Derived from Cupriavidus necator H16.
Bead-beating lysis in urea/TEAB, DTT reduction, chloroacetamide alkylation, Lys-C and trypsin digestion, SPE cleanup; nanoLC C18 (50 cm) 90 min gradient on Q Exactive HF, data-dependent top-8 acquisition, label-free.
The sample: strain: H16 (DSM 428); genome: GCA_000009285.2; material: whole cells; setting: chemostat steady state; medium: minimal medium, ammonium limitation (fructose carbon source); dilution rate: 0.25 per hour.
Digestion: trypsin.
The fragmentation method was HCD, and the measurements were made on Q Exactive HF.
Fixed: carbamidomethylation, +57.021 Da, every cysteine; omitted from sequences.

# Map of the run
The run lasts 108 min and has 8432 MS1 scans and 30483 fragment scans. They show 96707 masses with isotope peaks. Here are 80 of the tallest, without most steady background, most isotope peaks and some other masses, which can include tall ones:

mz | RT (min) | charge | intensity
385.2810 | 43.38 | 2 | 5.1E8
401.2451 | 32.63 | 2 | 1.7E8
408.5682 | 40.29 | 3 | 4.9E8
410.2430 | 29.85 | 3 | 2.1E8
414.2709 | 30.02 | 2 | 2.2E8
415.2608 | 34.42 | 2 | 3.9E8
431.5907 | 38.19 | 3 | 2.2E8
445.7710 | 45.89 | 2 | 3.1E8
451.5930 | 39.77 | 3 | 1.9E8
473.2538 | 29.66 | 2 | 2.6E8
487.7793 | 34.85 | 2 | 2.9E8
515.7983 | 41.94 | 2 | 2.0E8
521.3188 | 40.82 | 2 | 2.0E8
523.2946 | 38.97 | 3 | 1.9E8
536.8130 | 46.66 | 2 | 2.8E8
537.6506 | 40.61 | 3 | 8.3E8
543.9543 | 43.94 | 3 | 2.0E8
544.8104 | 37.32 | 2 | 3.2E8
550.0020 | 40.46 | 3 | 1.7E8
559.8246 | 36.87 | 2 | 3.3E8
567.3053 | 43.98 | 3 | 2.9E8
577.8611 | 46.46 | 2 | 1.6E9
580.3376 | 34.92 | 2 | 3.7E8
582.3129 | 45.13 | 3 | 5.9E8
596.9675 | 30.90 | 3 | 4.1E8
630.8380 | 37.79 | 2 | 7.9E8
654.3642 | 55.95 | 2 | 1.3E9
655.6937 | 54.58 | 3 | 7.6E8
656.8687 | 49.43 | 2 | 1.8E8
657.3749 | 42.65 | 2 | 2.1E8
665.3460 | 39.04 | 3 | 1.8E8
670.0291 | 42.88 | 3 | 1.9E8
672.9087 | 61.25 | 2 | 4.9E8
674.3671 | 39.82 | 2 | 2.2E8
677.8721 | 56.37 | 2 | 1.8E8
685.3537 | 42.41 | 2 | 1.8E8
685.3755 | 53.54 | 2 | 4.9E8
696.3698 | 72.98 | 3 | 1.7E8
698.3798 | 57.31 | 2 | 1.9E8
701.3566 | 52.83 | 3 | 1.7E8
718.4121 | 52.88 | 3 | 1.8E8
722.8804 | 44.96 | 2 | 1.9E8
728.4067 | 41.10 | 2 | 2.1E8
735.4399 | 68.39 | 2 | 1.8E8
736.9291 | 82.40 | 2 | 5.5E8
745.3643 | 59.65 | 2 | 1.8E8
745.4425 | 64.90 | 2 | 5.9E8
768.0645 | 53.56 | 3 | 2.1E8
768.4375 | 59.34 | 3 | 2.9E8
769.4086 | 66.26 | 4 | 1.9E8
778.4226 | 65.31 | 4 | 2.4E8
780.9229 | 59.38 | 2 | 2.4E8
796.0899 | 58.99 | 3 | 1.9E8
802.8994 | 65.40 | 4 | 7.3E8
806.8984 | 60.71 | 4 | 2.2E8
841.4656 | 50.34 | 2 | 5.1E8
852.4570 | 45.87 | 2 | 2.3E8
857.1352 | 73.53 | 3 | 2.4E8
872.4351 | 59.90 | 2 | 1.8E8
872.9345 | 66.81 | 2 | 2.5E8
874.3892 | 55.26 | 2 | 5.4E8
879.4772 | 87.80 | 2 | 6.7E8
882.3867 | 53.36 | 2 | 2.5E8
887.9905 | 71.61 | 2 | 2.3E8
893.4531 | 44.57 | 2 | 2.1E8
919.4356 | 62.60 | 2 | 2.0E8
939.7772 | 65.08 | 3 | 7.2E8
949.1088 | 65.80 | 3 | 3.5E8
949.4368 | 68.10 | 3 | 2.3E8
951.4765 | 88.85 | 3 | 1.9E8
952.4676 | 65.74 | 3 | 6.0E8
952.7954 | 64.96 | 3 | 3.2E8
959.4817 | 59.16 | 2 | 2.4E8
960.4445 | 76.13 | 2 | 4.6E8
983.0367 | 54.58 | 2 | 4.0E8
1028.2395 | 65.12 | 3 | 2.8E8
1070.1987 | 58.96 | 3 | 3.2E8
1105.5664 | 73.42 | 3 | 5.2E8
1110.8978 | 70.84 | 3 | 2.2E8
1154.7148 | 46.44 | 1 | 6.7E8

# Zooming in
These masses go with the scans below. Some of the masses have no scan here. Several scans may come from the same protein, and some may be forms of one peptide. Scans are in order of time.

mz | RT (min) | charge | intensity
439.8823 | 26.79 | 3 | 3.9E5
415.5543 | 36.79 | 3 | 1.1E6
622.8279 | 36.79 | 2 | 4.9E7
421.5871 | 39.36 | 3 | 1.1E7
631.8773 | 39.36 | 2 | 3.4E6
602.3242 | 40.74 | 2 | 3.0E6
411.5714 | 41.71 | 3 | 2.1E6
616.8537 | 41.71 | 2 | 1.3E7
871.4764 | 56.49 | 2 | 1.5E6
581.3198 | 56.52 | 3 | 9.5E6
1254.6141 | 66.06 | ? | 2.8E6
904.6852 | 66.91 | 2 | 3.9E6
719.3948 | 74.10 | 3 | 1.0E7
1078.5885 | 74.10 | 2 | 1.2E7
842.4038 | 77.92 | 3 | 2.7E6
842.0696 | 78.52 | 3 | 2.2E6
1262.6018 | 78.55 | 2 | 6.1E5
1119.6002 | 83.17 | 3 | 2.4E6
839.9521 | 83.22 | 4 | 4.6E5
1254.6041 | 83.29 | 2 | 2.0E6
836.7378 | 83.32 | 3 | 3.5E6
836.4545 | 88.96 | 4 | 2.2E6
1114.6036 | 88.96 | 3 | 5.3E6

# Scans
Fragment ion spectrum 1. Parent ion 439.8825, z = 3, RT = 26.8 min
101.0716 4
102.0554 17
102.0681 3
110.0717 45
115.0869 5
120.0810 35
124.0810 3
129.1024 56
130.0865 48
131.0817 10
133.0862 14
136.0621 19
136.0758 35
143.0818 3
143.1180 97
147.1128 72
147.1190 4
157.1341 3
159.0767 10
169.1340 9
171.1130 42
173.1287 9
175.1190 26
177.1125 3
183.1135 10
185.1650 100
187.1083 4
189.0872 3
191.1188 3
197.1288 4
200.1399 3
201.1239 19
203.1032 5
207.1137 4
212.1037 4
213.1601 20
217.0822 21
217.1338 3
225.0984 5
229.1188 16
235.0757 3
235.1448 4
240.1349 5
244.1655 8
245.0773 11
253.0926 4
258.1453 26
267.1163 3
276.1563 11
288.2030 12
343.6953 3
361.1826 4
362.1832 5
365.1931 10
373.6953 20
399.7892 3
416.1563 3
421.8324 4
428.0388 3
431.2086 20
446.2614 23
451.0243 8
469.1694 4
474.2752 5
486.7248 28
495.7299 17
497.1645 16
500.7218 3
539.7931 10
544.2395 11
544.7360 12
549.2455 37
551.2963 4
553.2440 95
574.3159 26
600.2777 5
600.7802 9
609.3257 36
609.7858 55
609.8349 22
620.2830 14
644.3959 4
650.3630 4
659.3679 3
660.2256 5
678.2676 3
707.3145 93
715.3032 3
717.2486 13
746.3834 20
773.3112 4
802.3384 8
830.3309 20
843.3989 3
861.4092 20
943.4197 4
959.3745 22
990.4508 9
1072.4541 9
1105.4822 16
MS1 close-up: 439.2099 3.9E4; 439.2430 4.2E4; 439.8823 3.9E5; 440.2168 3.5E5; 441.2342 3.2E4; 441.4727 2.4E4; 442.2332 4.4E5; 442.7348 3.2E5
Proposed peptide: VLDEDHYGLEK, very strong
Peak labels: 102.0554 (imm. E) | 110.0717 (imm. H) | 129.1024 (y1-H2O) | 130.0865 (y1-NH3) | 136.0758 (imm. Y) | 143.1180 (internal-GL-CO) | 147.1128 (y1) | 171.1130 (internal-GL) | 185.1650 (a2) | 201.1239 (internal-LD-CO) | 213.1601 (b2) | 217.0822 (internal-DE-CO) | 225.0984 (internal-DH-CO) | 229.1188 (internal-LD) | 245.0773 (internal-DE) | 253.0926 (internal-DH) | 258.1453 (y2-H2O) | 276.1563 (y2) | 373.6953 (y6++) | 416.1563 (internal-DHY) | 431.2086 (y7++) | 446.2614 (y4) | 486.7248 (y8-H2O++) | 495.7299 (y8++) | 497.1645 (internal-DEDH) | 544.2395 (y9-H2O++) | 544.7360 (y9-NH3++) | 553.2440 (y9++) | 600.7802 (y10-H2O++) | 609.3257 (y5) | 609.7858 (y10++) | 746.3834 (y6) | 843.3989 (y7-H2O) | 861.4092 (y7) | 990.4508 (y8) | 1105.4822 (y9)

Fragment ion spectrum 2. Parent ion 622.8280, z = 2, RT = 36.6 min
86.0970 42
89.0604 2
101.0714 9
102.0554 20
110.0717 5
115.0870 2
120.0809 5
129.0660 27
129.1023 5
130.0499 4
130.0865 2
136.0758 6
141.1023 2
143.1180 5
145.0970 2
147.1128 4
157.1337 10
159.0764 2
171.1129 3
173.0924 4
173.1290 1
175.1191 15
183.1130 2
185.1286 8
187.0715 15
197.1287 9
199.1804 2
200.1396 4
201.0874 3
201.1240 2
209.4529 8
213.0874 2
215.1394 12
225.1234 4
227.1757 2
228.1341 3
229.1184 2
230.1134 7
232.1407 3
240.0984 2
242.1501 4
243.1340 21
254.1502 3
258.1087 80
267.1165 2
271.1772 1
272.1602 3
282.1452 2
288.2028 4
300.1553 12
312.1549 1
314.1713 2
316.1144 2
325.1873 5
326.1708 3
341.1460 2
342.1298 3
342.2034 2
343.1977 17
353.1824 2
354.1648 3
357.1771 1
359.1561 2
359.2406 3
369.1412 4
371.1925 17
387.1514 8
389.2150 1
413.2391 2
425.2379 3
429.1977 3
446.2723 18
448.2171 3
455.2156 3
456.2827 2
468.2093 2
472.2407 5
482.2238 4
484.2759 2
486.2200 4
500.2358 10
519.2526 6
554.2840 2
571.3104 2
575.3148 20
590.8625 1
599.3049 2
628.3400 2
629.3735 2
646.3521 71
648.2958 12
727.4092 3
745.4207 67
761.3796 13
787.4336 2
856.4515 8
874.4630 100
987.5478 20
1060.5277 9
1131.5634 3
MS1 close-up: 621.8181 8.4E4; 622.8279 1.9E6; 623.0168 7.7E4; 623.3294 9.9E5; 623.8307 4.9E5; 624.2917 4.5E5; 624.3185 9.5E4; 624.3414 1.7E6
Proposed peptide: AGEIEVAESAIR, very strong
Peak labels: 86.0970 (imm. L/I) | 101.0714 (a2) | 102.0554 (imm. E) | 129.0660 (b2) | 143.1180 (internal-VA-CO) | 157.1337 (internal-AI-CO) | 159.0764 (internal-SA) | 171.1129 (internal-VA) | 173.0924 (internal-AE-CO) | 175.1191 (y1) | 185.1286 (internal-AI) | 187.0715 (internal-GE) | 201.0874 (internal-AE) | 201.1240 (internal-EV-CO) | 215.1394 (internal-EI-CO) | 225.1234 (internal-EI-H2O) | 229.1184 (internal-EV) | 230.1134 (a3) | 240.0984 (b3-H2O) | 243.1340 (internal-EI) | 254.1502 (internal-SAI-H2O) | 258.1087 (b3) | 271.1772 (y2-NH3) | 272.1602 (internal-SAI) | 282.1452 (internal-GEI-H2O) | 288.2028 (y2) | 300.1553 (internal-GEI) | 342.2034 (internal-IEV) | 343.1977 (a4) | 353.1824 (b4-H2O) | 359.1561 (internal-AESA) | 359.2406 (y3) | 371.1925 (b4) | 413.2391 (internal-IEVA) | 429.1977 (internal-GEIE) | 446.2723 (y4) | 472.2407 (a5) | 482.2238 (b5-H2O) | 500.2358 (b5) | 571.3104 (a6) | 575.3148 (y5) | 599.3049 (b6) | 628.3400 (y6-H2O) | 646.3521 (y6) | 727.4092 (y7-H2O) | 745.4207 (y7) | 856.4515 (y8-H2O) | 874.4630 (y8) | 987.5478 (y9)

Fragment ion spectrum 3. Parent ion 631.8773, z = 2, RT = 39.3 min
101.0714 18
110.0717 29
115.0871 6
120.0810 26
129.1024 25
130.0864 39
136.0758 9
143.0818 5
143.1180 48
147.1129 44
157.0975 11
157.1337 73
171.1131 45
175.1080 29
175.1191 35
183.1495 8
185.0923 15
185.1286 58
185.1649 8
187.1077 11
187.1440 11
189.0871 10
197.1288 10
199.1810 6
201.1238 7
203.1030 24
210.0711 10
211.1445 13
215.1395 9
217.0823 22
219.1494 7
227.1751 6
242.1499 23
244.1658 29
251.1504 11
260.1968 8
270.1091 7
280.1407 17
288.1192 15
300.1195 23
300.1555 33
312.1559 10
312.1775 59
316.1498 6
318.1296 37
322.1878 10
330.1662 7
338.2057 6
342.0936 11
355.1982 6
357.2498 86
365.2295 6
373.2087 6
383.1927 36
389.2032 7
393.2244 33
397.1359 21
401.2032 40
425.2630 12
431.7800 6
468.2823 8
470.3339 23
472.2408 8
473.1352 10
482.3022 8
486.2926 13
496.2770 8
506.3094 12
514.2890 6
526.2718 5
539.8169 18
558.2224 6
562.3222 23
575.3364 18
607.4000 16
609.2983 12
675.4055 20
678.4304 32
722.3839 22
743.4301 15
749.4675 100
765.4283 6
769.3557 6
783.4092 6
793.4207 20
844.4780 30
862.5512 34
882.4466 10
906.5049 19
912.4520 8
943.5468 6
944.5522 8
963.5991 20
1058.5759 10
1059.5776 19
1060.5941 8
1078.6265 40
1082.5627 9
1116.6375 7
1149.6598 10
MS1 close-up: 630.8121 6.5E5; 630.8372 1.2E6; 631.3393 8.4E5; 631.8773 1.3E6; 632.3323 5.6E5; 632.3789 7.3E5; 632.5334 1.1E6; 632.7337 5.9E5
Proposed peptide: LADTIAAHLPIK, very strong
Peak labels: 110.0717 (imm. H) | 115.0871 (internal-AA-CO) | 129.1024 (y1-H2O) | 130.0864 (y1-NH3) | 143.0818 (internal-AA) | 147.1129 (y1) | 157.1337 (a2) | 183.1495 (internal-LP-CO) | 185.1286 (b2) | 187.1440 (internal-TI-CO) | 189.0871 (internal-DT-CO) | 197.1288 (internal-TI-H2O) | 211.1445 (internal-LP) | 215.1395 (internal-TI) | 217.0823 (internal-DT) | 251.1504 (internal-HL) | 260.1968 (y2) | 270.1091 (internal-ADT-H2O) | 280.1407 (internal-AAH) | 288.1192 (internal-ADT) | 300.1555 (b3) | 312.1559 (internal-DTI-H2O) | 322.1878 (internal-AHL) | 330.1662 (internal-DTI) | 357.2498 (y3) | 373.2087 (a4) | 383.1927 (b4-H2O) | 393.2244 (internal-IAAH) | 401.2032 (b4) | 431.7800 (y8++) | 470.3339 (y4) | 482.3022 (y9++) | 496.2770 (b5-H2O) | 514.2890 (b5) | 539.8169 (y10++) | 575.3364 (y11++) | 678.4304 (y6) | 749.4675 (y7) | 765.4283 (a8) | 793.4207 (b8) | 862.5512 (y8) | 906.5049 (b9) | 963.5991 (y9) | 1078.6265 (y10) | 1116.6375 (b11) | 1149.6598 (y11)
Further peaks fit a co-eluting peptide: TTDVTGSIELPK [z=2] - 203.1030 (b2) | 244.1658 (y2) | 318.1296 (b3) | 486.2926 (y4) | 743.4301 (y7) | 844.4780 (y8) | 943.5468 (y9) | 1058.5759 (y10)

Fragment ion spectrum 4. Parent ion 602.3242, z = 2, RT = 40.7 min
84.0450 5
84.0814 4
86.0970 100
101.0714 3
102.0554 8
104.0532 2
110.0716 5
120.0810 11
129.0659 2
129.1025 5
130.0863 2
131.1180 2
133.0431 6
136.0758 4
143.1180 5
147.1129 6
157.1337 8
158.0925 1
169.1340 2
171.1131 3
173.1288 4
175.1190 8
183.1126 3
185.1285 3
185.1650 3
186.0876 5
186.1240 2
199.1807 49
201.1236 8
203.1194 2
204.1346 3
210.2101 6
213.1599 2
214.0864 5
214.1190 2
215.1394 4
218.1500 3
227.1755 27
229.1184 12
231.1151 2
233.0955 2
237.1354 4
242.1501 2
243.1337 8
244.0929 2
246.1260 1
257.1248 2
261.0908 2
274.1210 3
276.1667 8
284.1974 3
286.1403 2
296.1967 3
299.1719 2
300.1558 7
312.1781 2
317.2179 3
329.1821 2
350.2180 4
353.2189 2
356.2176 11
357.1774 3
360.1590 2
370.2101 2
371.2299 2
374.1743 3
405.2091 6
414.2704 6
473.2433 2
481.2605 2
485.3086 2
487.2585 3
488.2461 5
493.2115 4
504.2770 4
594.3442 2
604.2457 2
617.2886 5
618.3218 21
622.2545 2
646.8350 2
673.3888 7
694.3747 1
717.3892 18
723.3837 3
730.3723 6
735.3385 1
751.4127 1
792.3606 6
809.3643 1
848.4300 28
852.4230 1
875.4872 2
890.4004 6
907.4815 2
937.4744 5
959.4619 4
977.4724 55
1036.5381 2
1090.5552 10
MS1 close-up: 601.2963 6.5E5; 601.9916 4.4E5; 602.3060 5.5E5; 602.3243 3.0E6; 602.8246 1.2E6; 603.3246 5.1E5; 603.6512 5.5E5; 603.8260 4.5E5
Proposed peptide: ILEMVNVTER, very strong
Peak labels: 84.0450 (imm. E-H2O) | 86.0970 (imm. L/I) | 102.0554 (imm. E) | 104.0532 (imm. M) | 158.0925 (y1-NH3) | 173.1288 (internal-VT-CO) | 175.1190 (y1) | 183.1126 (internal-VT-H2O) | 186.1240 (internal-VN-CO) | 199.1807 (a2) | 201.1236 (internal-VT) | 203.1194 (internal-MV-CO) | 214.1190 (internal-VN) | 215.1394 (internal-LE-CO) | 227.1755 (b2) | 231.1151 (internal-MV) | 233.0955 (internal-EM-CO) | 243.1337 (internal-LE) | 261.0908 (internal-EM) | 356.2176 (b3) | 360.1590 (internal-EMV) | 374.1743 (internal-LEM) | 405.2091 (y3) | 473.2433 (internal-LEMV) | 487.2585 (b4) | 504.2770 (y4) | 618.3218 (y5) | 717.3892 (y6) | 848.4300 (y7) | 959.4619 (y8-H2O) | 977.4724 (y8) | 1090.5552 (y9)

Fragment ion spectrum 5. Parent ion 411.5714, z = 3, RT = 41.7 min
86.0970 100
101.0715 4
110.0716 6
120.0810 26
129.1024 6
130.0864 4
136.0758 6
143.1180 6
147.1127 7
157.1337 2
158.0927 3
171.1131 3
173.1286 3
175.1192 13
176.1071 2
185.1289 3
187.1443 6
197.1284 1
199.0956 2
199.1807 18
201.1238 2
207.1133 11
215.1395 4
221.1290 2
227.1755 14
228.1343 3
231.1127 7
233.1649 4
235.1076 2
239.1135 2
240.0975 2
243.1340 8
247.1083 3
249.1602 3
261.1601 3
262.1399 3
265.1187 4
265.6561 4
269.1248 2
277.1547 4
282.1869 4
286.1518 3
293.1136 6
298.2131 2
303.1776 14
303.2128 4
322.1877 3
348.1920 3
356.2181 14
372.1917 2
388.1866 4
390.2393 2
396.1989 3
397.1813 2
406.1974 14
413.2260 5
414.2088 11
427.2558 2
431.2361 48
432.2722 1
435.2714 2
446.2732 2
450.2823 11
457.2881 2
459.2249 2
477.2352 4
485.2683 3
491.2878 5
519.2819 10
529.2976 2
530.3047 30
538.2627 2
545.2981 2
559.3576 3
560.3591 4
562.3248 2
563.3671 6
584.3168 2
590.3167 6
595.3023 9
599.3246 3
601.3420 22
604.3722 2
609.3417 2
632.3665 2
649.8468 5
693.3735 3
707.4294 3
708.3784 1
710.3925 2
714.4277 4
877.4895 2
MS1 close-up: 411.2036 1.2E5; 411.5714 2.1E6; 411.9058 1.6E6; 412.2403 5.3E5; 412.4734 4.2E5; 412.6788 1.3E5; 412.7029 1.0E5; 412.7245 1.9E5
Proposed peptide: ILEYLAVQQR, very strong
Peak labels: 86.0970 (imm. L/I) | 101.0715 (imm. Q) | 136.0758 (imm. Y) | 143.1180 (internal-AV-CO) | 157.1337 (internal-LA-CO) | 158.0927 (y1-NH3) | 171.1131 (internal-AV) | 175.1192 (y1) | 185.1289 (internal-LA) | 199.1807 (a2) | 215.1395 (internal-LE-CO) | 227.1755 (b2) | 228.1343 (internal-VQ) | 243.1340 (internal-LE) | 249.1602 (internal-YL-CO) | 265.1187 (internal-EY-CO) | 265.6561 (y4++) | 277.1547 (internal-YL) | 286.1518 (y2-NH3) | 293.1136 (internal-EY) | 303.1776 (y2) | 348.1920 (internal-YLA) | 356.2181 (b3) | 388.1866 (internal-LEY-H2O) | 406.1974 (internal-LEY) | 413.2260 (y3-H2O) | 414.2088 (y3-NH3) | 431.2361 (y3) | 477.2352 (internal-EYLA) | 491.2878 (a4) | 519.2819 (b4) | 530.3047 (y4) | 584.3168 (y5-NH3) | 601.3420 (y5) | 604.3722 (a5) | 632.3665 (b5) | 714.4277 (y6) | 877.4895 (y7)

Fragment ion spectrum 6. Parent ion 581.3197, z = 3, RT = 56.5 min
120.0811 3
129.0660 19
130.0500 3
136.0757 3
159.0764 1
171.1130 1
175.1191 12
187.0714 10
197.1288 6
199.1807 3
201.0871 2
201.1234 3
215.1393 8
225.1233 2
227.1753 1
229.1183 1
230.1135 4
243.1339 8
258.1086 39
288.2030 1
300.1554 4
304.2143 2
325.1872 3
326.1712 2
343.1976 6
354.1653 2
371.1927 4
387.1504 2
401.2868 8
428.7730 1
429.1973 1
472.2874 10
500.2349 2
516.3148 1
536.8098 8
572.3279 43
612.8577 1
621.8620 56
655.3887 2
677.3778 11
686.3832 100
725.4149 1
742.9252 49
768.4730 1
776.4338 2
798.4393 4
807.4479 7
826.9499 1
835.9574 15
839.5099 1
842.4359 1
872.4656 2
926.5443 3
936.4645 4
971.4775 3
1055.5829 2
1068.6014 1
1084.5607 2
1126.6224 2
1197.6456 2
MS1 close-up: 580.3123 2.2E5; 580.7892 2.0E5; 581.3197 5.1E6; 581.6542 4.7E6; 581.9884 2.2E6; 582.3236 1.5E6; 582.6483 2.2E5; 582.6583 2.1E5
Compared with scan 2, the neutral mass is about 497.30 Da heavier. The peaks in common include scan 2's b2, b3, b4, b5, y1 and y2.
Proposed peptide: AGEIEVAESAIRDIIR, very strong
Peak labels: 129.0660 (b2) | 159.0764 (internal-SA) | 171.1130 (internal-VA) | 175.1191 (y1) | 187.0714 (internal-GE) | 199.1807 (internal-II-CO) | 201.0871 (internal-AE) | 201.1234 (internal-EV-CO) | 215.1393 (internal-EI-CO) | 225.1233 (internal-EI-H2O) | 227.1753 (internal-II) | 229.1183 (internal-EV) | 230.1135 (a3) | 243.1339 (internal-EI) | 258.1086 (b3) | 288.2030 (y2) | 300.1554 (internal-GEI) | 343.1976 (a4) | 371.1927 (b4) | 401.2868 (y3) | 428.7730 (y7++) | 429.1973 (internal-GEIE) | 472.2874 (y8++) | 500.2349 (b5) | 516.3148 (y4) | 536.8098 (y9++) | 572.3279 (y10++) | 612.8577 (y11-H2O++) | 621.8620 (y11++) | 655.3887 (y5-NH3) | 677.3778 (y12-H2O++) | 686.3832 (y12++) | 742.9252 (y13++) | 768.4730 (y6-NH3) | 798.4393 (y14-H2O++) | 807.4479 (y14++) | 826.9499 (y15-H2O++) | 835.9574 (y15++) | 839.5099 (y7-NH3) | 926.5443 (y8-NH3) | 1055.5829 (y9-NH3) | 1126.6224 (y10-NH3)

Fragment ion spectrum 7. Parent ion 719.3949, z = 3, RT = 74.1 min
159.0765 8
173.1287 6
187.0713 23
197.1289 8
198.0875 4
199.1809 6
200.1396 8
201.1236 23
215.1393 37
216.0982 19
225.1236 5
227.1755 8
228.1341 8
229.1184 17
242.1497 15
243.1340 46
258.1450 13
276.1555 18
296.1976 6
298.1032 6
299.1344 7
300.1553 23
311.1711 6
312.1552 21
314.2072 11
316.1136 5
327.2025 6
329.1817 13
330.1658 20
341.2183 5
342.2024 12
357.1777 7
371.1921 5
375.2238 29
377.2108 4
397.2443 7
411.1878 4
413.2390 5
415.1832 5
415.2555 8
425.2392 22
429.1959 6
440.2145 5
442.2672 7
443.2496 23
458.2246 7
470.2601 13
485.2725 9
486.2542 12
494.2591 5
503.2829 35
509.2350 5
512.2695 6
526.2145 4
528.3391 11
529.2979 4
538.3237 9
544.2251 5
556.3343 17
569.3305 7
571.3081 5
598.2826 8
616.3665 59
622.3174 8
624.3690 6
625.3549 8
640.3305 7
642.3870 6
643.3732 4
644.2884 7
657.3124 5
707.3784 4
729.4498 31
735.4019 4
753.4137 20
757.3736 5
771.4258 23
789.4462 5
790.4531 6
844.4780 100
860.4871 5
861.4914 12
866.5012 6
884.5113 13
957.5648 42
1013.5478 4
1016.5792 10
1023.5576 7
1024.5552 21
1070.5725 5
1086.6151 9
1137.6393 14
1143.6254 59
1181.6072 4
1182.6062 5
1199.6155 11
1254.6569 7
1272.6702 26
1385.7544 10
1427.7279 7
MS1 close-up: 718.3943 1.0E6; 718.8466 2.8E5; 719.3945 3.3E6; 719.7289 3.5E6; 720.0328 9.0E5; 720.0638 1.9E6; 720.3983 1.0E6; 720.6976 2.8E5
Proposed peptide: LESLLSQLEGEIDILQVEK, very strong
Peak labels: 159.0765 (internal-EG-CO) | 173.1287 (internal-SL-CO) | 187.0713 (internal-EG) | 198.0875 (internal-SQ-H2O) | 199.1809 (internal-LL-CO) | 200.1396 (internal-QV-CO) | 201.1236 (internal-SL) | 215.1393 (a2) | 216.0982 (internal-SQ) | 225.1236 (b2-H2O) | 227.1755 (internal-LL) | 228.1341 (internal-QV) | 229.1184 (internal-ID) | 242.1497 (internal-QL) | 243.1340 (b2) | 258.1450 (y2-H2O) | 276.1555 (y2) | 296.1976 (internal-SLL-H2O) | 298.1032 (internal-EGE-H2O) | 300.1553 (internal-LEG) | 311.1711 (internal-LSQ-H2O) | 312.1552 (b3-H2O) | 314.2072 (internal-SLL) | 316.1136 (internal-EGE) | 329.1817 (internal-LSQ) | 330.1658 (b3) | 341.2183 (internal-LQV) | 342.2024 (internal-IDI) | 357.1777 (internal-QVE) | 371.1921 (internal-QLE) | 375.2238 (y3) | 415.1832 (internal-GEID) | 415.2555 (a4) | 425.2392 (b4-H2O) | 429.1959 (internal-LEGE) | 442.2672 (internal-LLSQ) | 443.2496 (b4) | 458.2246 (internal-SQLE) | 470.2601 (internal-DILQ) | 485.2725 (y4-H2O) | 486.2542 (y4-NH3) | 503.2829 (y4) | 528.3391 (a5) | 538.3237 (b5-H2O) | 556.3343 (b5) | 616.3665 (y5) | 625.3549 (b6-H2O) | 729.4498 (y6) | 753.4137 (b7-H2O) | 771.4258 (b7) | 844.4780 (y7) | 866.5012 (b8-H2O) | 884.5113 (b8) | 957.5648 (y8) | 1013.5478 (b9) | 1070.5725 (b10) | 1143.6254 (y10) | 1181.6072 (b11-H2O) | 1182.6062 (b11-H2O isotope) | 1199.6155 (b11) | 1254.6569 (y11-H2O) | 1272.6702 (y11) | 1385.7544 (y12) | 1427.7279 (b13)

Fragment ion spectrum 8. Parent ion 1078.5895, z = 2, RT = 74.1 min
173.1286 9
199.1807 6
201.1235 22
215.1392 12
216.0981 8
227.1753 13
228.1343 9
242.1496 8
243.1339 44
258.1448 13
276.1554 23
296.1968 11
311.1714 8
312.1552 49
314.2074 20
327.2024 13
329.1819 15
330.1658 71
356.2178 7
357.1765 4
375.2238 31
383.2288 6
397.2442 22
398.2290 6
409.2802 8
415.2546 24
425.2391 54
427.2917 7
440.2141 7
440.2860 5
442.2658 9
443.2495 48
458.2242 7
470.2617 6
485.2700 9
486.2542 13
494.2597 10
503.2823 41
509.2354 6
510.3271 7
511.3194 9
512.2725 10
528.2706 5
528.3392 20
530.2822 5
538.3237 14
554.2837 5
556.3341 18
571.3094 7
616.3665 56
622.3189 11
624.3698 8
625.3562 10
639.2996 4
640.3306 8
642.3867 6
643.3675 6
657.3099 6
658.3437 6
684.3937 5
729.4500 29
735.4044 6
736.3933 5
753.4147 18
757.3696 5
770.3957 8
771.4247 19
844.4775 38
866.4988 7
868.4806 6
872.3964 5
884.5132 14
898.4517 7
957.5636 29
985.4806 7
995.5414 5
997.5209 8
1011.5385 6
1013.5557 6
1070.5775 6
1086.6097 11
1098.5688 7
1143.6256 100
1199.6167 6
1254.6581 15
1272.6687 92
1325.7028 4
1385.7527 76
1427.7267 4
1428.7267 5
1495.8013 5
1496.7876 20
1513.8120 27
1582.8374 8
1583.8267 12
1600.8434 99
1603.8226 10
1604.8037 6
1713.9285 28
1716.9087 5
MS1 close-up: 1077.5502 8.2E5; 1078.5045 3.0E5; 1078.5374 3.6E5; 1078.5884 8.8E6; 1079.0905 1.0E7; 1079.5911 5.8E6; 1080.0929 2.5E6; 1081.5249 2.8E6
The same neutral mass as scan 7, at another charge and at about the same time. The peaks in common include scan 7's y4, y5, y6, y7, y8, y10, y11 and y12.
Proposed peptide: LESLLSQLEGEIDILQVEK, very strong
Peak labels: 173.1286 (internal-SL-CO) | 199.1807 (internal-LL-CO) | 201.1235 (internal-SL) | 215.1392 (a2) | 216.0981 (internal-SQ) | 227.1753 (internal-LL) | 228.1343 (internal-QV) | 242.1496 (internal-QL) | 243.1339 (b2) | 258.1448 (y2-H2O) | 276.1554 (y2) | 296.1968 (internal-SLL-H2O) | 311.1714 (internal-LSQ-H2O) | 312.1552 (b3-H2O) | 314.2074 (internal-SLL) | 329.1819 (internal-LSQ) | 330.1658 (b3) | 357.1765 (internal-QVE) | 375.2238 (y3) | 415.2546 (a4) | 425.2391 (b4-H2O) | 442.2658 (internal-LLSQ) | 443.2495 (b4) | 458.2242 (internal-SQLE) | 470.2617 (internal-DILQ) | 485.2700 (y4-H2O) | 486.2542 (y4-NH3) | 503.2823 (y4) | 528.3392 (a5) | 538.3237 (b5-H2O) | 556.3341 (b5) | 616.3665 (y5) | 625.3562 (b6-H2O) | 643.3675 (b6) | 729.4500 (y6) | 753.4147 (b7-H2O) | 771.4247 (b7) | 844.4775 (y7) | 866.4988 (b8-H2O) | 884.5132 (b8) | 957.5636 (y8) | 995.5414 (b9-H2O) | 1013.5557 (b9) | 1070.5775 (b10) | 1086.6097 (y9) | 1143.6256 (y10) | 1199.6167 (b11) | 1254.6581 (y11-H2O) | 1272.6687 (y11) | 1385.7527 (y12) | 1427.7267 (b13) | 1428.7267 (b13 isotope) | 1495.8013 (y13-H2O) | 1496.7876 (y13-NH3) | 1513.8120 (y13) | 1582.8374 (y14-H2O) | 1583.8267 (y14-NH3) | 1600.8434 (y14) | 1713.9285 (y15)

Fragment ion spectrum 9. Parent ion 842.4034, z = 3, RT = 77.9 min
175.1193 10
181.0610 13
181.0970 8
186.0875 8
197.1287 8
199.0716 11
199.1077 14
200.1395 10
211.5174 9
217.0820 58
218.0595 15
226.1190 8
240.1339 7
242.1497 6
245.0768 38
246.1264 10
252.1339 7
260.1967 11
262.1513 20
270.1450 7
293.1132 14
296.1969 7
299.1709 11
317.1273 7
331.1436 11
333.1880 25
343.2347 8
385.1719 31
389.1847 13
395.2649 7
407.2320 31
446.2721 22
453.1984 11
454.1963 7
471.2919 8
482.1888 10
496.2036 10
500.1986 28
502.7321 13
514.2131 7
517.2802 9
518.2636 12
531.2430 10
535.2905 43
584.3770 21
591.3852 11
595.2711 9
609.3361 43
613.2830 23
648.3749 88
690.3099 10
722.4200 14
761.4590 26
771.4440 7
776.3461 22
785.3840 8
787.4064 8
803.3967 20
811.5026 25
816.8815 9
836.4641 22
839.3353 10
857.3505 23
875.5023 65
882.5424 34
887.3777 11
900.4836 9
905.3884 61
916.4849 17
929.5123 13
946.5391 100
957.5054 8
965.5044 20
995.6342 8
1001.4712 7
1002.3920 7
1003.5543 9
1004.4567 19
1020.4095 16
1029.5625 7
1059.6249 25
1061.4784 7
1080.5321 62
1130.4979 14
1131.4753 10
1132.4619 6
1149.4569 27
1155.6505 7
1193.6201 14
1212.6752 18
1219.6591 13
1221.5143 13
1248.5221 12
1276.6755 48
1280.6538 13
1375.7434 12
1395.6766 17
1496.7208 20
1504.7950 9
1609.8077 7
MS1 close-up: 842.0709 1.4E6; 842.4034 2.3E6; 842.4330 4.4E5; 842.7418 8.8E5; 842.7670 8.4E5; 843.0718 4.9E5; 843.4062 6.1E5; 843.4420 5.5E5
Proposed peptide: DEPTADDLYEVGCIANILQM[+15.9949]LK as its M+1 isotope, very strong
Peak labels: 217.0820 (a2) | 245.0768 (b2) | 252.1339 (internal-PTA-H2O) | 260.1967 (y2) | 270.1450 (internal-PTA) | 299.1709 (internal-IAN) | 317.1273 (internal-VGC) | 331.1436 (internal-GCI) | 343.2347 (y3-CH4SO) | 385.1719 (internal-PTAD) | 389.1847 (internal-LQM[+15.9949]) | 407.2320 (y3) | 471.2919 (y4-CH4SO) | 496.2036 (b5-H2O) | 500.1986 (internal-PTADD) | 514.2131 (b5) | 517.2802 (y4-H2O) | 518.2636 (y4-NH3) | 535.2905 (y4) | 584.3770 (y5-CH4SO) | 613.2830 (internal-PTADDL) | 648.3749 (y5) | 761.4590 (y6) | 811.5026 (y7-CH4SO) | 839.3353 (b8-H2O) | 857.3505 (b8) | 875.5023 (y7) | 882.5424 (y8-CH4SO) | 929.5123 (y8-NH3) | 946.5391 (y8) | 1020.4095 (b9) | 1059.6249 (y9) | 1149.4569 (b10) | 1155.6505 (y10-CH4SO) | 1212.6752 (y11-CH4SO) | 1219.6591 (y10) | 1248.5221 (b11) | 1276.6755 (y11) | 1375.7434 (y12) | 1504.7950 (y13)

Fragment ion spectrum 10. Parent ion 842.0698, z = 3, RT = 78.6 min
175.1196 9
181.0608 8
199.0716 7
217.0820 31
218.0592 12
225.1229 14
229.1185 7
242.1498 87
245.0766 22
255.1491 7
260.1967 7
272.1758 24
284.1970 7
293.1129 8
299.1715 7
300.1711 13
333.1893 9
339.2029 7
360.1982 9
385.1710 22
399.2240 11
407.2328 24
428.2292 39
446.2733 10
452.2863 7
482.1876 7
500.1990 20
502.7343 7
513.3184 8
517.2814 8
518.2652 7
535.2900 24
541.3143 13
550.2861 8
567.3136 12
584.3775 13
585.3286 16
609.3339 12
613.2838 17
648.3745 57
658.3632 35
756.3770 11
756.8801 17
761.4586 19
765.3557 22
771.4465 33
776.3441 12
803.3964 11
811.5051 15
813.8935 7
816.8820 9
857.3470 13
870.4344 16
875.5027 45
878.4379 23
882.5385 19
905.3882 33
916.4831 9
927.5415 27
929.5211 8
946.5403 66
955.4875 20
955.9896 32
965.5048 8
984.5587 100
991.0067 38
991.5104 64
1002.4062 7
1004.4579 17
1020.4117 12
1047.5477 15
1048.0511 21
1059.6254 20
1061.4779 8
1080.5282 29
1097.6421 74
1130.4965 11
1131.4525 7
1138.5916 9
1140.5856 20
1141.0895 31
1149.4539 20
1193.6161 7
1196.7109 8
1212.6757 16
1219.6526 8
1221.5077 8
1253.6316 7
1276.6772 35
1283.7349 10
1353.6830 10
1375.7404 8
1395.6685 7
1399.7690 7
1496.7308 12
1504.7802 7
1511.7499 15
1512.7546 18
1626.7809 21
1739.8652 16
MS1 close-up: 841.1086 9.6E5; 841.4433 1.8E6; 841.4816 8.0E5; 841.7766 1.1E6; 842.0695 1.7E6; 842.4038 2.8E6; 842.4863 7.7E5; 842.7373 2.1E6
Proposed peptide: DEPTADDLYEVGCIANILQM[+15.9949]LK, very strong
Peak labels: 217.0820 (a2) | 245.0766 (b2) | 260.1967 (y2) | 299.1715 (internal-IAN) | 385.1710 (internal-PTAD) | 407.2328 (y3) | 500.1990 (internal-PTADD) | 517.2814 (y4-H2O) | 518.2652 (y4-NH3) | 535.2900 (y4) | 584.3775 (y5-CH4SO) | 613.2838 (internal-PTADDL) | 648.3745 (y5) | 761.4586 (y6) | 811.5051 (y7-CH4SO) | 857.3470 (b8) | 875.5027 (y7) | 882.5385 (y8-CH4SO) | 929.5211 (y8-NH3) | 946.5403 (y8) | 1002.4062 (b9-H2O) | 1020.4117 (b9) | 1059.6254 (y9) | 1131.4525 (b10-H2O) | 1149.4539 (b10) | 1212.6757 (y11-CH4SO) | 1219.6526 (y10) | 1276.6772 (y11) | 1375.7404 (y12) | 1504.7802 (y13)
Further peaks fit a co-eluting peptide: GLLDSVLGGVLGQLGGAR [z=2] - 175.1196 (y1) | 284.1970 (b3) | 360.1982 (y4) | 399.2240 (b4) | 658.3632 (y7) | 771.4465 (y8) | 927.5415 (y10) | 984.5587 (y11) | 1097.6421 (y12) | 1196.7109 (y13) | 1283.7349 (y14)

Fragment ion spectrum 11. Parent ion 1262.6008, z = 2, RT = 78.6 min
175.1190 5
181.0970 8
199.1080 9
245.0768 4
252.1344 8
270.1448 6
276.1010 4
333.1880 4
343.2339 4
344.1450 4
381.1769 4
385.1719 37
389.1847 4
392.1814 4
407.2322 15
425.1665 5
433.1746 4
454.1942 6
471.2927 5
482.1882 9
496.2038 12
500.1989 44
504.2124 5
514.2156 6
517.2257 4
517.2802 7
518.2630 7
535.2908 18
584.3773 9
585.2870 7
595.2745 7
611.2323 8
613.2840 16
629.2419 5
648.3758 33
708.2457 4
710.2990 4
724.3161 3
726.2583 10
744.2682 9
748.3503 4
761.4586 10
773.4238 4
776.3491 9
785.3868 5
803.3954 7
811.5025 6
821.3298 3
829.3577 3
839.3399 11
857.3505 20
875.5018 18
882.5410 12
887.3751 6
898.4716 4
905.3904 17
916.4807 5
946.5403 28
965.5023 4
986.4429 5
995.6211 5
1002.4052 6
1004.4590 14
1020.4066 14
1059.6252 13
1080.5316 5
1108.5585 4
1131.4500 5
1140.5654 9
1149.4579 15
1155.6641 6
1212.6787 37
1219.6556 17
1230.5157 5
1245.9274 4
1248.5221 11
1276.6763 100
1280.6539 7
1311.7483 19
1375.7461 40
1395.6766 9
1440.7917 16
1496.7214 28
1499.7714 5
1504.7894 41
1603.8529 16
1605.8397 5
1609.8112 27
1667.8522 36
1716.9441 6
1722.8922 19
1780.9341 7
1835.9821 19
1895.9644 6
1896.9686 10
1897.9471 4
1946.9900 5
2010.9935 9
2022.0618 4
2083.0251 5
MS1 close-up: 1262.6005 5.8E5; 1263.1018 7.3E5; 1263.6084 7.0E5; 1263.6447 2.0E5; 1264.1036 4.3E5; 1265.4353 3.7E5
Same neutral mass as scan 10, at another charge and at about the same time. The peaks in common include scan 10's y6, y7, y8, y9, y10, y11, y12 and y13.
Proposed peptide: DEPTADDLYEVGCIANILQM[+15.9949]LK, very strong
Peak labels: 181.0970 (internal-PT-H2O) | 199.1080 (internal-PT) | 245.0768 (b2) | 252.1344 (internal-PTA-H2O) | 270.1448 (internal-PTA) | 276.1010 (internal-QM[+15.9949]) | 343.2339 (y3-CH4SO) | 344.1450 (internal-DDL) | 385.1719 (internal-PTAD) | 389.1847 (internal-LQM[+15.9949]) | 392.1814 (internal-DLY) | 407.2322 (y3) | 425.1665 (b4-H2O) | 471.2927 (y4-CH4SO) | 496.2038 (b5-H2O) | 500.1989 (internal-PTADD) | 514.2156 (b5) | 517.2802 (y4-H2O) | 518.2630 (y4-NH3) | 535.2908 (y4) | 584.3773 (y5-CH4SO) | 611.2323 (b6-H2O) | 613.2840 (internal-PTADDL) | 629.2419 (b6) | 648.3758 (y5) | 726.2583 (b7-H2O) | 744.2682 (b7) | 761.4586 (y6) | 811.5025 (y7-CH4SO) | 829.3577 (a8) | 839.3399 (b8-H2O) | 857.3505 (b8) | 875.5018 (y7) | 882.5410 (y8-CH4SO) | 946.5403 (y8) | 995.6211 (y9-CH4SO) | 1002.4052 (b9-H2O) | 1020.4066 (b9) | 1059.6252 (y9) | 1131.4500 (b10-H2O) | 1140.5654 (y20++) | 1149.4579 (b10) | 1212.6787 (y11-CH4SO) | 1219.6556 (y10) | 1230.5157 (b11-H2O) | 1248.5221 (b11) | 1276.6763 (y11) | 1311.7483 (y12-CH4SO) | 1375.7461 (y12) | 1440.7917 (y13-CH4SO) | 1504.7894 (y13) | 1603.8529 (y14-CH4SO) | 1667.8522 (y14) | 1716.9441 (y15-CH4SO) | 1780.9341 (y15) | 1895.9644 (y16) | 1896.9686 (y16 isotope) | 1946.9900 (y17-CH4SO) | 2010.9935 (y17)

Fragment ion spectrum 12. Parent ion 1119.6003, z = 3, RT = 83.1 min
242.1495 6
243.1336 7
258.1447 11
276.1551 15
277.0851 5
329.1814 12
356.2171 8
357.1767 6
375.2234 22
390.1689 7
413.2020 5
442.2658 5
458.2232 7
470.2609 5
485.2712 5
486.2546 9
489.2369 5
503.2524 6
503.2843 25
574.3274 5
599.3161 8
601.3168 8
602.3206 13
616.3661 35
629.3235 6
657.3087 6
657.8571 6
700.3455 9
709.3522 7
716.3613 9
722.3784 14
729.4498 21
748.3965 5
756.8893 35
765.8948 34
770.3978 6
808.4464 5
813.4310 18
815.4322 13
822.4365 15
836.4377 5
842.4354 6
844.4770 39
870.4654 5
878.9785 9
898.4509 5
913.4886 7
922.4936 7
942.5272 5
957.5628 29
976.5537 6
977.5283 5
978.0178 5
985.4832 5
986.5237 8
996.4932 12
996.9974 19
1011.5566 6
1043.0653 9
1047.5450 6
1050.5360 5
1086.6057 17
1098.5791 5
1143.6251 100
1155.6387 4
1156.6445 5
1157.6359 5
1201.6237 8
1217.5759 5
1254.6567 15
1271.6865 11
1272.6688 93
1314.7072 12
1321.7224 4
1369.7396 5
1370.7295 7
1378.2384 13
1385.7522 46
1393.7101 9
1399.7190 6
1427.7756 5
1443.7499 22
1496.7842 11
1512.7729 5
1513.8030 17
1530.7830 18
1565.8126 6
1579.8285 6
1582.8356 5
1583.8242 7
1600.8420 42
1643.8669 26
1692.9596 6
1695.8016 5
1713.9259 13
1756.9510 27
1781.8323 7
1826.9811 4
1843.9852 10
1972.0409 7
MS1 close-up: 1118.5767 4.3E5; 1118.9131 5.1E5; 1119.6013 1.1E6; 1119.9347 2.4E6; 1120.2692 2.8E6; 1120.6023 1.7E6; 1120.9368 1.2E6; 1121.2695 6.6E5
Against scan 8, this peptide measures about 1200.61 Da heavier. Shared peaks include that scan's y8, y9, y10, y11, y12, y13, y14 and y15. Moved by the same mass: scan 8's b2 to 1443.7499 (b12 here), b3 to 1530.7830 (b13 here), b4 to 1643.8669 (b14 here), b5 to 1756.9510 (b15 here), b6 to 1843.9852 (b16 here).
Proposed peptide: ILEM[+15.9949]VNVTERLESLLSQLEGEIDILQVEK, very strong
Peak labels: 242.1495 (internal-QL) | 243.1336 (internal-LE) | 258.1447 (y2-H2O) | 276.1551 (y2) | 277.0851 (internal-EM[+15.9949]) | 329.1814 (internal-LSQ) | 356.2171 (b3) | 357.1767 (internal-QVE) | 375.2234 (y3) | 390.1689 (internal-LEM[+15.9949]) | 442.2658 (internal-LLSQ) | 458.2232 (internal-SQLE) | 470.2609 (internal-DILQ) | 485.2712 (y4-H2O) | 486.2546 (y4-NH3) | 489.2369 (internal-LEM[+15.9949]V) | 503.2524 (b4) | 503.2843 (y4) | 574.3274 (a5) | 601.3168 (b10++) | 602.3206 (b5) | 616.3661 (y5) | 657.8571 (b11++) | 716.3613 (b6) | 722.3784 (b12++) | 729.4498 (y6) | 748.3965 (y13-H2O++) | 756.8893 (b13-H2O++) | 765.8948 (b13++) | 813.4310 (b14-H2O++) | 815.4322 (b7) | 822.4365 (b14++) | 844.4770 (y7) | 870.4654 (b15-NH3++) | 878.9785 (b15++) | 913.4886 (b16-H2O++) | 922.4936 (b16++) | 957.5628 (y8) | 978.0178 (b17-NH3++) | 986.5237 (b17++) | 1043.0653 (b18++) | 1086.6057 (y9) | 1098.5791 (b19-H2O++) | 1143.6251 (y10) | 1156.6445 (y20++) | 1201.6237 (b10) | 1254.6567 (y11-H2O) | 1271.6865 (y22++) | 1272.6688 (y11) | 1314.7072 (b11) | 1378.2384 (y24++) | 1385.7522 (y12) | 1443.7499 (b12) | 1496.7842 (y13-NH3) | 1512.7729 (b13-H2O) | 1513.8030 (y13) | 1530.7830 (b13) | 1565.8126 (y27++) | 1582.8356 (y14-H2O) | 1583.8242 (y14-NH3) | 1600.8420 (y14) | 1643.8669 (b14) | 1692.9596 (b15-CH4SO) | 1713.9259 (y15) | 1756.9510 (b15) | 1843.9852 (b16) | 1972.0409 (b17)

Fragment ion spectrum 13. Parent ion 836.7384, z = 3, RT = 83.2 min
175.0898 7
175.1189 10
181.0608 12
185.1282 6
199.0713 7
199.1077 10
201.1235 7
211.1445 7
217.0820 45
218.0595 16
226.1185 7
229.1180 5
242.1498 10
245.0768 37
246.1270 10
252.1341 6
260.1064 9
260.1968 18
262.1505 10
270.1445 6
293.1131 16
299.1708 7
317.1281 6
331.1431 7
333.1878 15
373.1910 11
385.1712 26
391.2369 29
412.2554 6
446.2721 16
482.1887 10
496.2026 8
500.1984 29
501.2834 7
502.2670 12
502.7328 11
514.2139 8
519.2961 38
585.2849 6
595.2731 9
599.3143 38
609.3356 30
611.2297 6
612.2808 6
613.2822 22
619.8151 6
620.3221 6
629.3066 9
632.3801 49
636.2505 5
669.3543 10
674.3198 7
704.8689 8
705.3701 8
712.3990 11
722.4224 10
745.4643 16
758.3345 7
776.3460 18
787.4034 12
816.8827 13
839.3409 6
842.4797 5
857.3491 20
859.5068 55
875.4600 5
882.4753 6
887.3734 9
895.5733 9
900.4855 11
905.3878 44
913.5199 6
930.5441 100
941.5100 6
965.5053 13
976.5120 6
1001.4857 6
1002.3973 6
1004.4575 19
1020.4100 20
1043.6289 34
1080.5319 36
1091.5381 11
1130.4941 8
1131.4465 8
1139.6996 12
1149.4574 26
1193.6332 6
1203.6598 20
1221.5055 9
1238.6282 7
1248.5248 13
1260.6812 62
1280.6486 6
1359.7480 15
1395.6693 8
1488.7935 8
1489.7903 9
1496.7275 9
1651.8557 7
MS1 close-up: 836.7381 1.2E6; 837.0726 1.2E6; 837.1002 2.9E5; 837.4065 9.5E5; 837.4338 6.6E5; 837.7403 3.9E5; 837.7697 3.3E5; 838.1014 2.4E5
Against scan 11, this peptide measures about 15.99 Da lighter. Recurring here: that scan's b2, b5, b8, b9, b10 and b11. Shifted by that mass: scan 11's y3 to 391.2369, y4 to 519.2961, y5 to 632.3801, y6 to 745.4643, y7 to 859.5068.
Proposed peptide: DEPTADDLYEVGCIANILQMLK, very strong
Peak labels: 185.1282 (internal-IA) | 199.1077 (internal-PT) | 201.1235 (internal-DL-CO) | 217.0820 (a2) | 218.0595 (internal-GC) | 229.1180 (internal-DL) | 242.1498 (internal-LQ) | 245.0768 (b2) | 252.1341 (internal-PTA-H2O) | 260.1968 (y2) | 270.1445 (internal-PTA) | 293.1131 (internal-YE) | 299.1708 (internal-IAN) | 317.1281 (internal-VGC) | 331.1431 (internal-GCI) | 385.1712 (internal-PTAD) | 391.2369 (y3) | 412.2554 (internal-IANI) | 496.2026 (b5-H2O) | 500.1984 (internal-PTADD) | 501.2834 (y4-H2O) | 502.2670 (y4-NH3) | 514.2139 (b5) | 519.2961 (y4) | 611.2297 (b6-H2O) | 613.2822 (internal-PTADDL) | 632.3801 (y5) | 745.4643 (y6) | 839.3409 (b8-H2O) | 842.4797 (y7-NH3) | 857.3491 (b8) | 859.5068 (y7) | 913.5199 (y8-NH3) | 930.5441 (y8) | 1002.3973 (b9-H2O) | 1020.4100 (b9) | 1043.6289 (y9) | 1131.4465 (b10-H2O) | 1149.4574 (b10) | 1203.6598 (y10) | 1248.5248 (b11) | 1260.6812 (y11) | 1359.7480 (y12) | 1488.7935 (y13) | 1489.7903 (y13 isotope) | 1651.8557 (y14)
Further peaks fit a co-eluting peptide: AMGLDSVLIITDSLDENLYLASR [z=3] - 175.1189 (y1) | 260.1064 (b3) | 262.1505 (y2) | 333.1878 (y3) | 373.1910 (b4) | 446.2721 (y4) | 609.3356 (y5) | 674.3198 (b7) | 722.4224 (y6) | 787.4034 (b8) | 900.4855 (b9) | 965.5053 (y8) | 1080.5319 (y9) | 1280.6486 (y11) | 1395.6693 (y12) | 1496.7275 (y13)

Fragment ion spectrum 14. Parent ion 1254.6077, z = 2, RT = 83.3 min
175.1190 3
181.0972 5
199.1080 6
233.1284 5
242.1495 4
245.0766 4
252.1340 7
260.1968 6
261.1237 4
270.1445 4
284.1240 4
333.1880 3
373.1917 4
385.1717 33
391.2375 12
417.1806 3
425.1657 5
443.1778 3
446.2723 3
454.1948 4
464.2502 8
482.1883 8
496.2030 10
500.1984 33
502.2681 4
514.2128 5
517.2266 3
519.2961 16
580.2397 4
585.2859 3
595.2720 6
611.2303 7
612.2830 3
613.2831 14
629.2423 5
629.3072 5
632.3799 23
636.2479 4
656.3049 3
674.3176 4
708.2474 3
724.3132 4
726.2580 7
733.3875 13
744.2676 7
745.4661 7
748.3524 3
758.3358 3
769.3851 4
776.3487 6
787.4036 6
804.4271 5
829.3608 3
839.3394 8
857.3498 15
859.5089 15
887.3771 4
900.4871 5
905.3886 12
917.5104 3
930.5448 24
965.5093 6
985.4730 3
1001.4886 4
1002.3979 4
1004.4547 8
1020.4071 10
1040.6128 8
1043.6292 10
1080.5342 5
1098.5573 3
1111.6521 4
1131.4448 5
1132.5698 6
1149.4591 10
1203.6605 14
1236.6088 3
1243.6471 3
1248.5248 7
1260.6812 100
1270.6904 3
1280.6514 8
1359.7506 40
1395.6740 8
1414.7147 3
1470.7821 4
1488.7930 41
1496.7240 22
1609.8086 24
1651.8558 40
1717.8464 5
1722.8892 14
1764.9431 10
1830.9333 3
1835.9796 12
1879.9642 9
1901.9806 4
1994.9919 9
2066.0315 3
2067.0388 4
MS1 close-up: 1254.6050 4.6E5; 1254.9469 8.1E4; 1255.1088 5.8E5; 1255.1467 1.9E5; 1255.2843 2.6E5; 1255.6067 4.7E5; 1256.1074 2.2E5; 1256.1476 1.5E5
The same neutral mass as scan 13, at another charge and at about the same time. Shared peaks include scan 13's y7, y8, y9, y10, y11, y12, y13 and y14.
Proposed peptide: DEPTADDLYEVGCIANILQMLK, very strong
Peak labels: 181.0972 (internal-PT-H2O) | 199.1080 (internal-PT) | 242.1495 (internal-LQ) | 245.0766 (b2) | 252.1340 (internal-PTA-H2O) | 260.1968 (y2) | 270.1445 (internal-PTA) | 385.1717 (internal-PTAD) | 391.2375 (y3) | 425.1657 (b4-H2O) | 443.1778 (b4) | 496.2030 (b5-H2O) | 500.1984 (internal-PTADD) | 502.2681 (y4-NH3) | 514.2128 (b5) | 519.2961 (y4) | 611.2303 (b6-H2O) | 613.2831 (internal-PTADDL) | 629.2423 (b6) | 632.3799 (y5) | 726.2580 (b7-H2O) | 744.2676 (b7) | 745.4661 (y6) | 829.3608 (a8) | 839.3394 (b8-H2O) | 857.3498 (b8) | 859.5089 (y7) | 930.5448 (y8) | 1002.3979 (b9-H2O) | 1020.4071 (b9) | 1043.6292 (y9) | 1131.4448 (b10-H2O) | 1132.5698 (y20++) | 1149.4591 (b10) | 1203.6605 (y10) | 1243.6471 (y11-NH3) | 1248.5248 (b11) | 1260.6812 (y11) | 1359.7506 (y12) | 1470.7821 (y13-H2O) | 1488.7930 (y13) | 1651.8558 (y14) | 1764.9431 (y15) | 1879.9642 (y16) | 1994.9919 (y17) | 2066.0315 (y18) | 2067.0388 (y18 isotope)
Further peaks fit a co-eluting peptide: AMGLDSVLIITDSLDENLYLASR [z=2] - 175.1190 (y1) | 333.1880 (y3) | 373.1917 (b4) | 446.2723 (y4) | 674.3176 (b7) | 787.4036 (b8) | 900.4871 (b9) | 965.5093 (y8) | 1080.5342 (y9) | 1280.6514 (y11) | 1395.6740 (y12) | 1496.7240 (y13) | 1609.8086 (y14) | 1722.8892 (y15) | 1835.9796 (y16)

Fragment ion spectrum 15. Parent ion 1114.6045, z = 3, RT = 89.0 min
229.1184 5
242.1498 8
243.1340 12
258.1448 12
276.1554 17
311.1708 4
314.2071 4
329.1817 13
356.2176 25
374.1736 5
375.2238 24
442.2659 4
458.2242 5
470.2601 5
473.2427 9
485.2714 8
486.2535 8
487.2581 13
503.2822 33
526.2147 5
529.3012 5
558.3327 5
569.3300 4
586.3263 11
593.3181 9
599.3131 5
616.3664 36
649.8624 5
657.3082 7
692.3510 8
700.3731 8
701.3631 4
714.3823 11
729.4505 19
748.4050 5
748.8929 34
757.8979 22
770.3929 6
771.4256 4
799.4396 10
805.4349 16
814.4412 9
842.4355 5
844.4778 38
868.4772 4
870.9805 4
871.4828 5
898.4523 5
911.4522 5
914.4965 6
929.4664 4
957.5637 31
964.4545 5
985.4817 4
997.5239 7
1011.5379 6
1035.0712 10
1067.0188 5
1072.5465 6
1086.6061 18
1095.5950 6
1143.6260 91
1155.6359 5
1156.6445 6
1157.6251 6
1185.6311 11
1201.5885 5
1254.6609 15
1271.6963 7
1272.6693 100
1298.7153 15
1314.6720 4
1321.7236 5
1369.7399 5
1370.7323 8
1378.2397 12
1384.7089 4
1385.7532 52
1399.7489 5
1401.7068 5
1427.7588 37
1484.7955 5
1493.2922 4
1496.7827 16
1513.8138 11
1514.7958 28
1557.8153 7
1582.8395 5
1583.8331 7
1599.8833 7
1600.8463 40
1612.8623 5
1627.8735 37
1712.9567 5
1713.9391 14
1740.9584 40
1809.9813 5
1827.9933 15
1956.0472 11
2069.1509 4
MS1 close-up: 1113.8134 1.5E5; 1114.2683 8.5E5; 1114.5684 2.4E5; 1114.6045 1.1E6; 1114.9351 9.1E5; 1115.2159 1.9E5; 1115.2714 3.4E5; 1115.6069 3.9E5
Proposed peptide: ILEMVNVTERLESLLSQLEGEIDILQVEK as its M+1 isotope, very strong
Peak labels: 229.1184 (internal-ID) | 242.1498 (internal-QL) | 243.1340 (internal-LE) | 258.1448 (y2-H2O) | 276.1554 (y2) | 311.1708 (internal-LSQ-H2O) | 314.2071 (internal-SLL) | 329.1817 (internal-LSQ) | 356.2176 (b3) | 374.1736 (internal-LEM) | 375.2238 (y3) | 442.2659 (internal-LLSQ) | 458.2242 (internal-SQLE) | 470.2601 (internal-DILQ) | 473.2427 (internal-LEMV) | 485.2714 (y4-H2O) | 486.2535 (y4-NH3) | 487.2581 (b4) | 503.2822 (y4) | 558.3327 (a5) | 586.3263 (b5) | 593.3181 (b10++) | 616.3664 (y5) | 649.8624 (b11++) | 700.3731 (b6) | 714.3823 (b12++) | 729.4505 (y6) | 748.4050 (y13-H2O++) | 748.8929 (b13-H2O++) | 757.8979 (b13++) | 799.4396 (b7) | 805.4349 (b14-H2O++) | 814.4412 (b14++) | 844.4778 (y7) | 870.9805 (b15++) | 871.4828 (b15++ isotope) | 914.4965 (b16++) | 957.5637 (y8) | 1035.0712 (b18++) | 1086.6061 (y9) | 1143.6260 (y10) | 1156.6445 (y20++) | 1185.6311 (b10) | 1254.6609 (y11-H2O) | 1271.6963 (y22++) | 1272.6693 (y11) | 1298.7153 (b11) | 1369.7399 (y24-NH3++) | 1378.2397 (y24++) | 1385.7532 (y12) | 1427.7588 (b12) | 1493.2922 (y26++) | 1496.7827 (b13-H2O) | 1513.8138 (y13) | 1514.7958 (b13) | 1557.8153 (y27++) | 1582.8395 (y14-H2O) | 1583.8331 (y14-H2O isotope) | 1599.8833 (a14) | 1600.8463 (y14) | 1627.8735 (b14) | 1712.9567 (a15) | 1713.9391 (y15) | 1740.9584 (b15) | 1809.9813 (b16-H2O) | 1827.9933 (b16) | 1956.0472 (b17)

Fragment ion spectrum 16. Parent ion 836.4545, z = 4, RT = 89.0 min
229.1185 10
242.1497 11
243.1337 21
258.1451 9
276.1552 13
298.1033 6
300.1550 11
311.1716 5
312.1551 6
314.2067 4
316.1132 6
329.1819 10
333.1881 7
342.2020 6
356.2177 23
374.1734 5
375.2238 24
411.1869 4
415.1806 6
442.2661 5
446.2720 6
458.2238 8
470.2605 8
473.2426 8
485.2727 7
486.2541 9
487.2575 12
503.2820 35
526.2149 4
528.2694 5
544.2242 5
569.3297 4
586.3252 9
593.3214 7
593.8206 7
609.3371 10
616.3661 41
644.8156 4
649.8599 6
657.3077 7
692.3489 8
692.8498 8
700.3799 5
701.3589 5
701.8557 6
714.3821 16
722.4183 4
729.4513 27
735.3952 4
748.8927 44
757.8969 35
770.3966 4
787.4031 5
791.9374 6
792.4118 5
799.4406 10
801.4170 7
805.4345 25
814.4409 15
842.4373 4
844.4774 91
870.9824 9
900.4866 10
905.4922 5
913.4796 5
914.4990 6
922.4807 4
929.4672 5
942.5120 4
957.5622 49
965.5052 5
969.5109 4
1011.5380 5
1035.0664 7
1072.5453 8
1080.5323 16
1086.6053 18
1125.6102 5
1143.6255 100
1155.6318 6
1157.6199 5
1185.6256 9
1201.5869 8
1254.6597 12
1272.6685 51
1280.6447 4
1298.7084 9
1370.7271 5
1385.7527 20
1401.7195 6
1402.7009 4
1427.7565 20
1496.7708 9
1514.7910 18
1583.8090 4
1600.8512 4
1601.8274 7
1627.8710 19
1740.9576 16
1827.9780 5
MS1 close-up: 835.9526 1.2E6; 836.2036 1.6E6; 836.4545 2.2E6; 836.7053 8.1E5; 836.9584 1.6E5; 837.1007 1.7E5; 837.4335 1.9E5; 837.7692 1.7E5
Proposed peptide: ILEMVNVTERLESLLSQLEGEIDILQVEK as its M+2 isotope, very strong
Peak labels: 229.1185 (internal-ID) | 242.1497 (internal-QL) | 243.1337 (internal-LE) | 258.1451 (y2-H2O) | 276.1552 (y2) | 298.1033 (internal-EGE-H2O) | 300.1550 (internal-LEG) | 311.1716 (internal-LSQ-H2O) | 314.2067 (internal-SLL) | 316.1132 (internal-EGE) | 329.1819 (internal-LSQ) | 342.2020 (internal-IDI) | 356.2177 (b3) | 374.1734 (internal-LEM) | 375.2238 (y3) | 415.1806 (internal-GEID) | 442.2661 (internal-LLSQ) | 458.2238 (internal-SQLE) | 470.2605 (internal-DILQ) | 473.2426 (internal-LEMV) | 485.2727 (y4-H2O) | 486.2541 (y4-NH3) | 487.2575 (b4) | 503.2820 (y4) | 586.3252 (b5) | 593.3214 (b10++) | 593.8206 (b10++ isotope) | 616.3661 (y5) | 649.8599 (b11++) | 714.3821 (b12++) | 729.4513 (y6) | 748.8927 (b13-H2O++) | 757.8969 (b13++) | 792.4118 (y14-NH3++) | 799.4406 (b7) | 805.4345 (b14-H2O++) | 814.4409 (b14++) | 844.4774 (y7) | 870.9824 (b15++) | 900.4866 (b8) | 905.4922 (b16-H2O++) | 914.4990 (b16++) | 957.5622 (y8) | 1035.0664 (b18++) | 1086.6053 (y9) | 1125.6102 (y10-H2O) | 1143.6255 (y10) | 1185.6256 (b10) | 1254.6597 (y11-H2O) | 1272.6685 (y11) | 1298.7084 (b11) | 1385.7527 (y12) | 1427.7565 (b12) | 1496.7708 (b13-H2O) | 1514.7910 (b13) | 1583.8090 (y14-NH3) | 1600.8512 (y14) | 1627.8710 (b14) | 1740.9576 (b15) | 1827.9780 (b16)

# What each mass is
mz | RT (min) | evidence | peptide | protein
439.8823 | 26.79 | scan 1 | VLDEDHYGLEK | lon
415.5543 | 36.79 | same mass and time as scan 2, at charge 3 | AGEIEVAESAIR | lon
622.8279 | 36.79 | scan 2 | AGEIEVAESAIR | lon
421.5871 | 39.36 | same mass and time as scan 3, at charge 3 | LADTIAAHLPIK | lon
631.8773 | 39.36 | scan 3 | LADTIAAHLPIK | lon
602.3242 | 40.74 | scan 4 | ILEMVNVTER | lon
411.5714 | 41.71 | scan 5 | ILEYLAVQQR | lon
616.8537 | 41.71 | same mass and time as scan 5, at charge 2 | ILEYLAVQQR | lon
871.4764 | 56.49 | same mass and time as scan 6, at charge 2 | AGEIEVAESAIRDIIR | lon
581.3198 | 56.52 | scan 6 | AGEIEVAESAIRDIIR | lon
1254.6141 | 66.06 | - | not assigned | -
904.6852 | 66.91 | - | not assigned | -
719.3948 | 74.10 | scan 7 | LESLLSQLEGEIDILQVEK | lon
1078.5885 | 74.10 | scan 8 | LESLLSQLEGEIDILQVEK | lon
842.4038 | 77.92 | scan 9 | DEPTADDLYEVGCIANILQM[+15.9949]LK as its M+1 isotope | lon
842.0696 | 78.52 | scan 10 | DEPTADDLYEVGCIANILQM[+15.9949]LK | lon
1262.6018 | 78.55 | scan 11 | DEPTADDLYEVGCIANILQM[+15.9949]LK | lon
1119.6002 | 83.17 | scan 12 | ILEM[+15.9949]VNVTERLESLLSQLEGEIDILQVEK | lon
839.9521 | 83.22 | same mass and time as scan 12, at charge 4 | ILEM[+15.9949]VNVTERLESLLSQLEGEIDILQVEK | lon
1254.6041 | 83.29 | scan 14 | DEPTADDLYEVGCIANILQMLK | lon
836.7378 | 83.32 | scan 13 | DEPTADDLYEVGCIANILQMLK | lon
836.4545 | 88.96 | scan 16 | ILEMVNVTERLESLLSQLEGEIDILQVEK as its M+2 isotope | lon
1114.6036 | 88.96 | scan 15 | ILEMVNVTERLESLLSQLEGEIDILQVEK as its M+1 isotope | lon

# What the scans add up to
- Scans 1, 2, 3, 4, 5, 6, 7, 8, 9, 10, 11, 12, 13, 14, 15 and 16: 9 peptides of Lon protease (lon, Q0KBK2). These scans cover residues 65-86, 169-180, 187-215, 322-332, 337-346 and 521-536 of its 804 residues.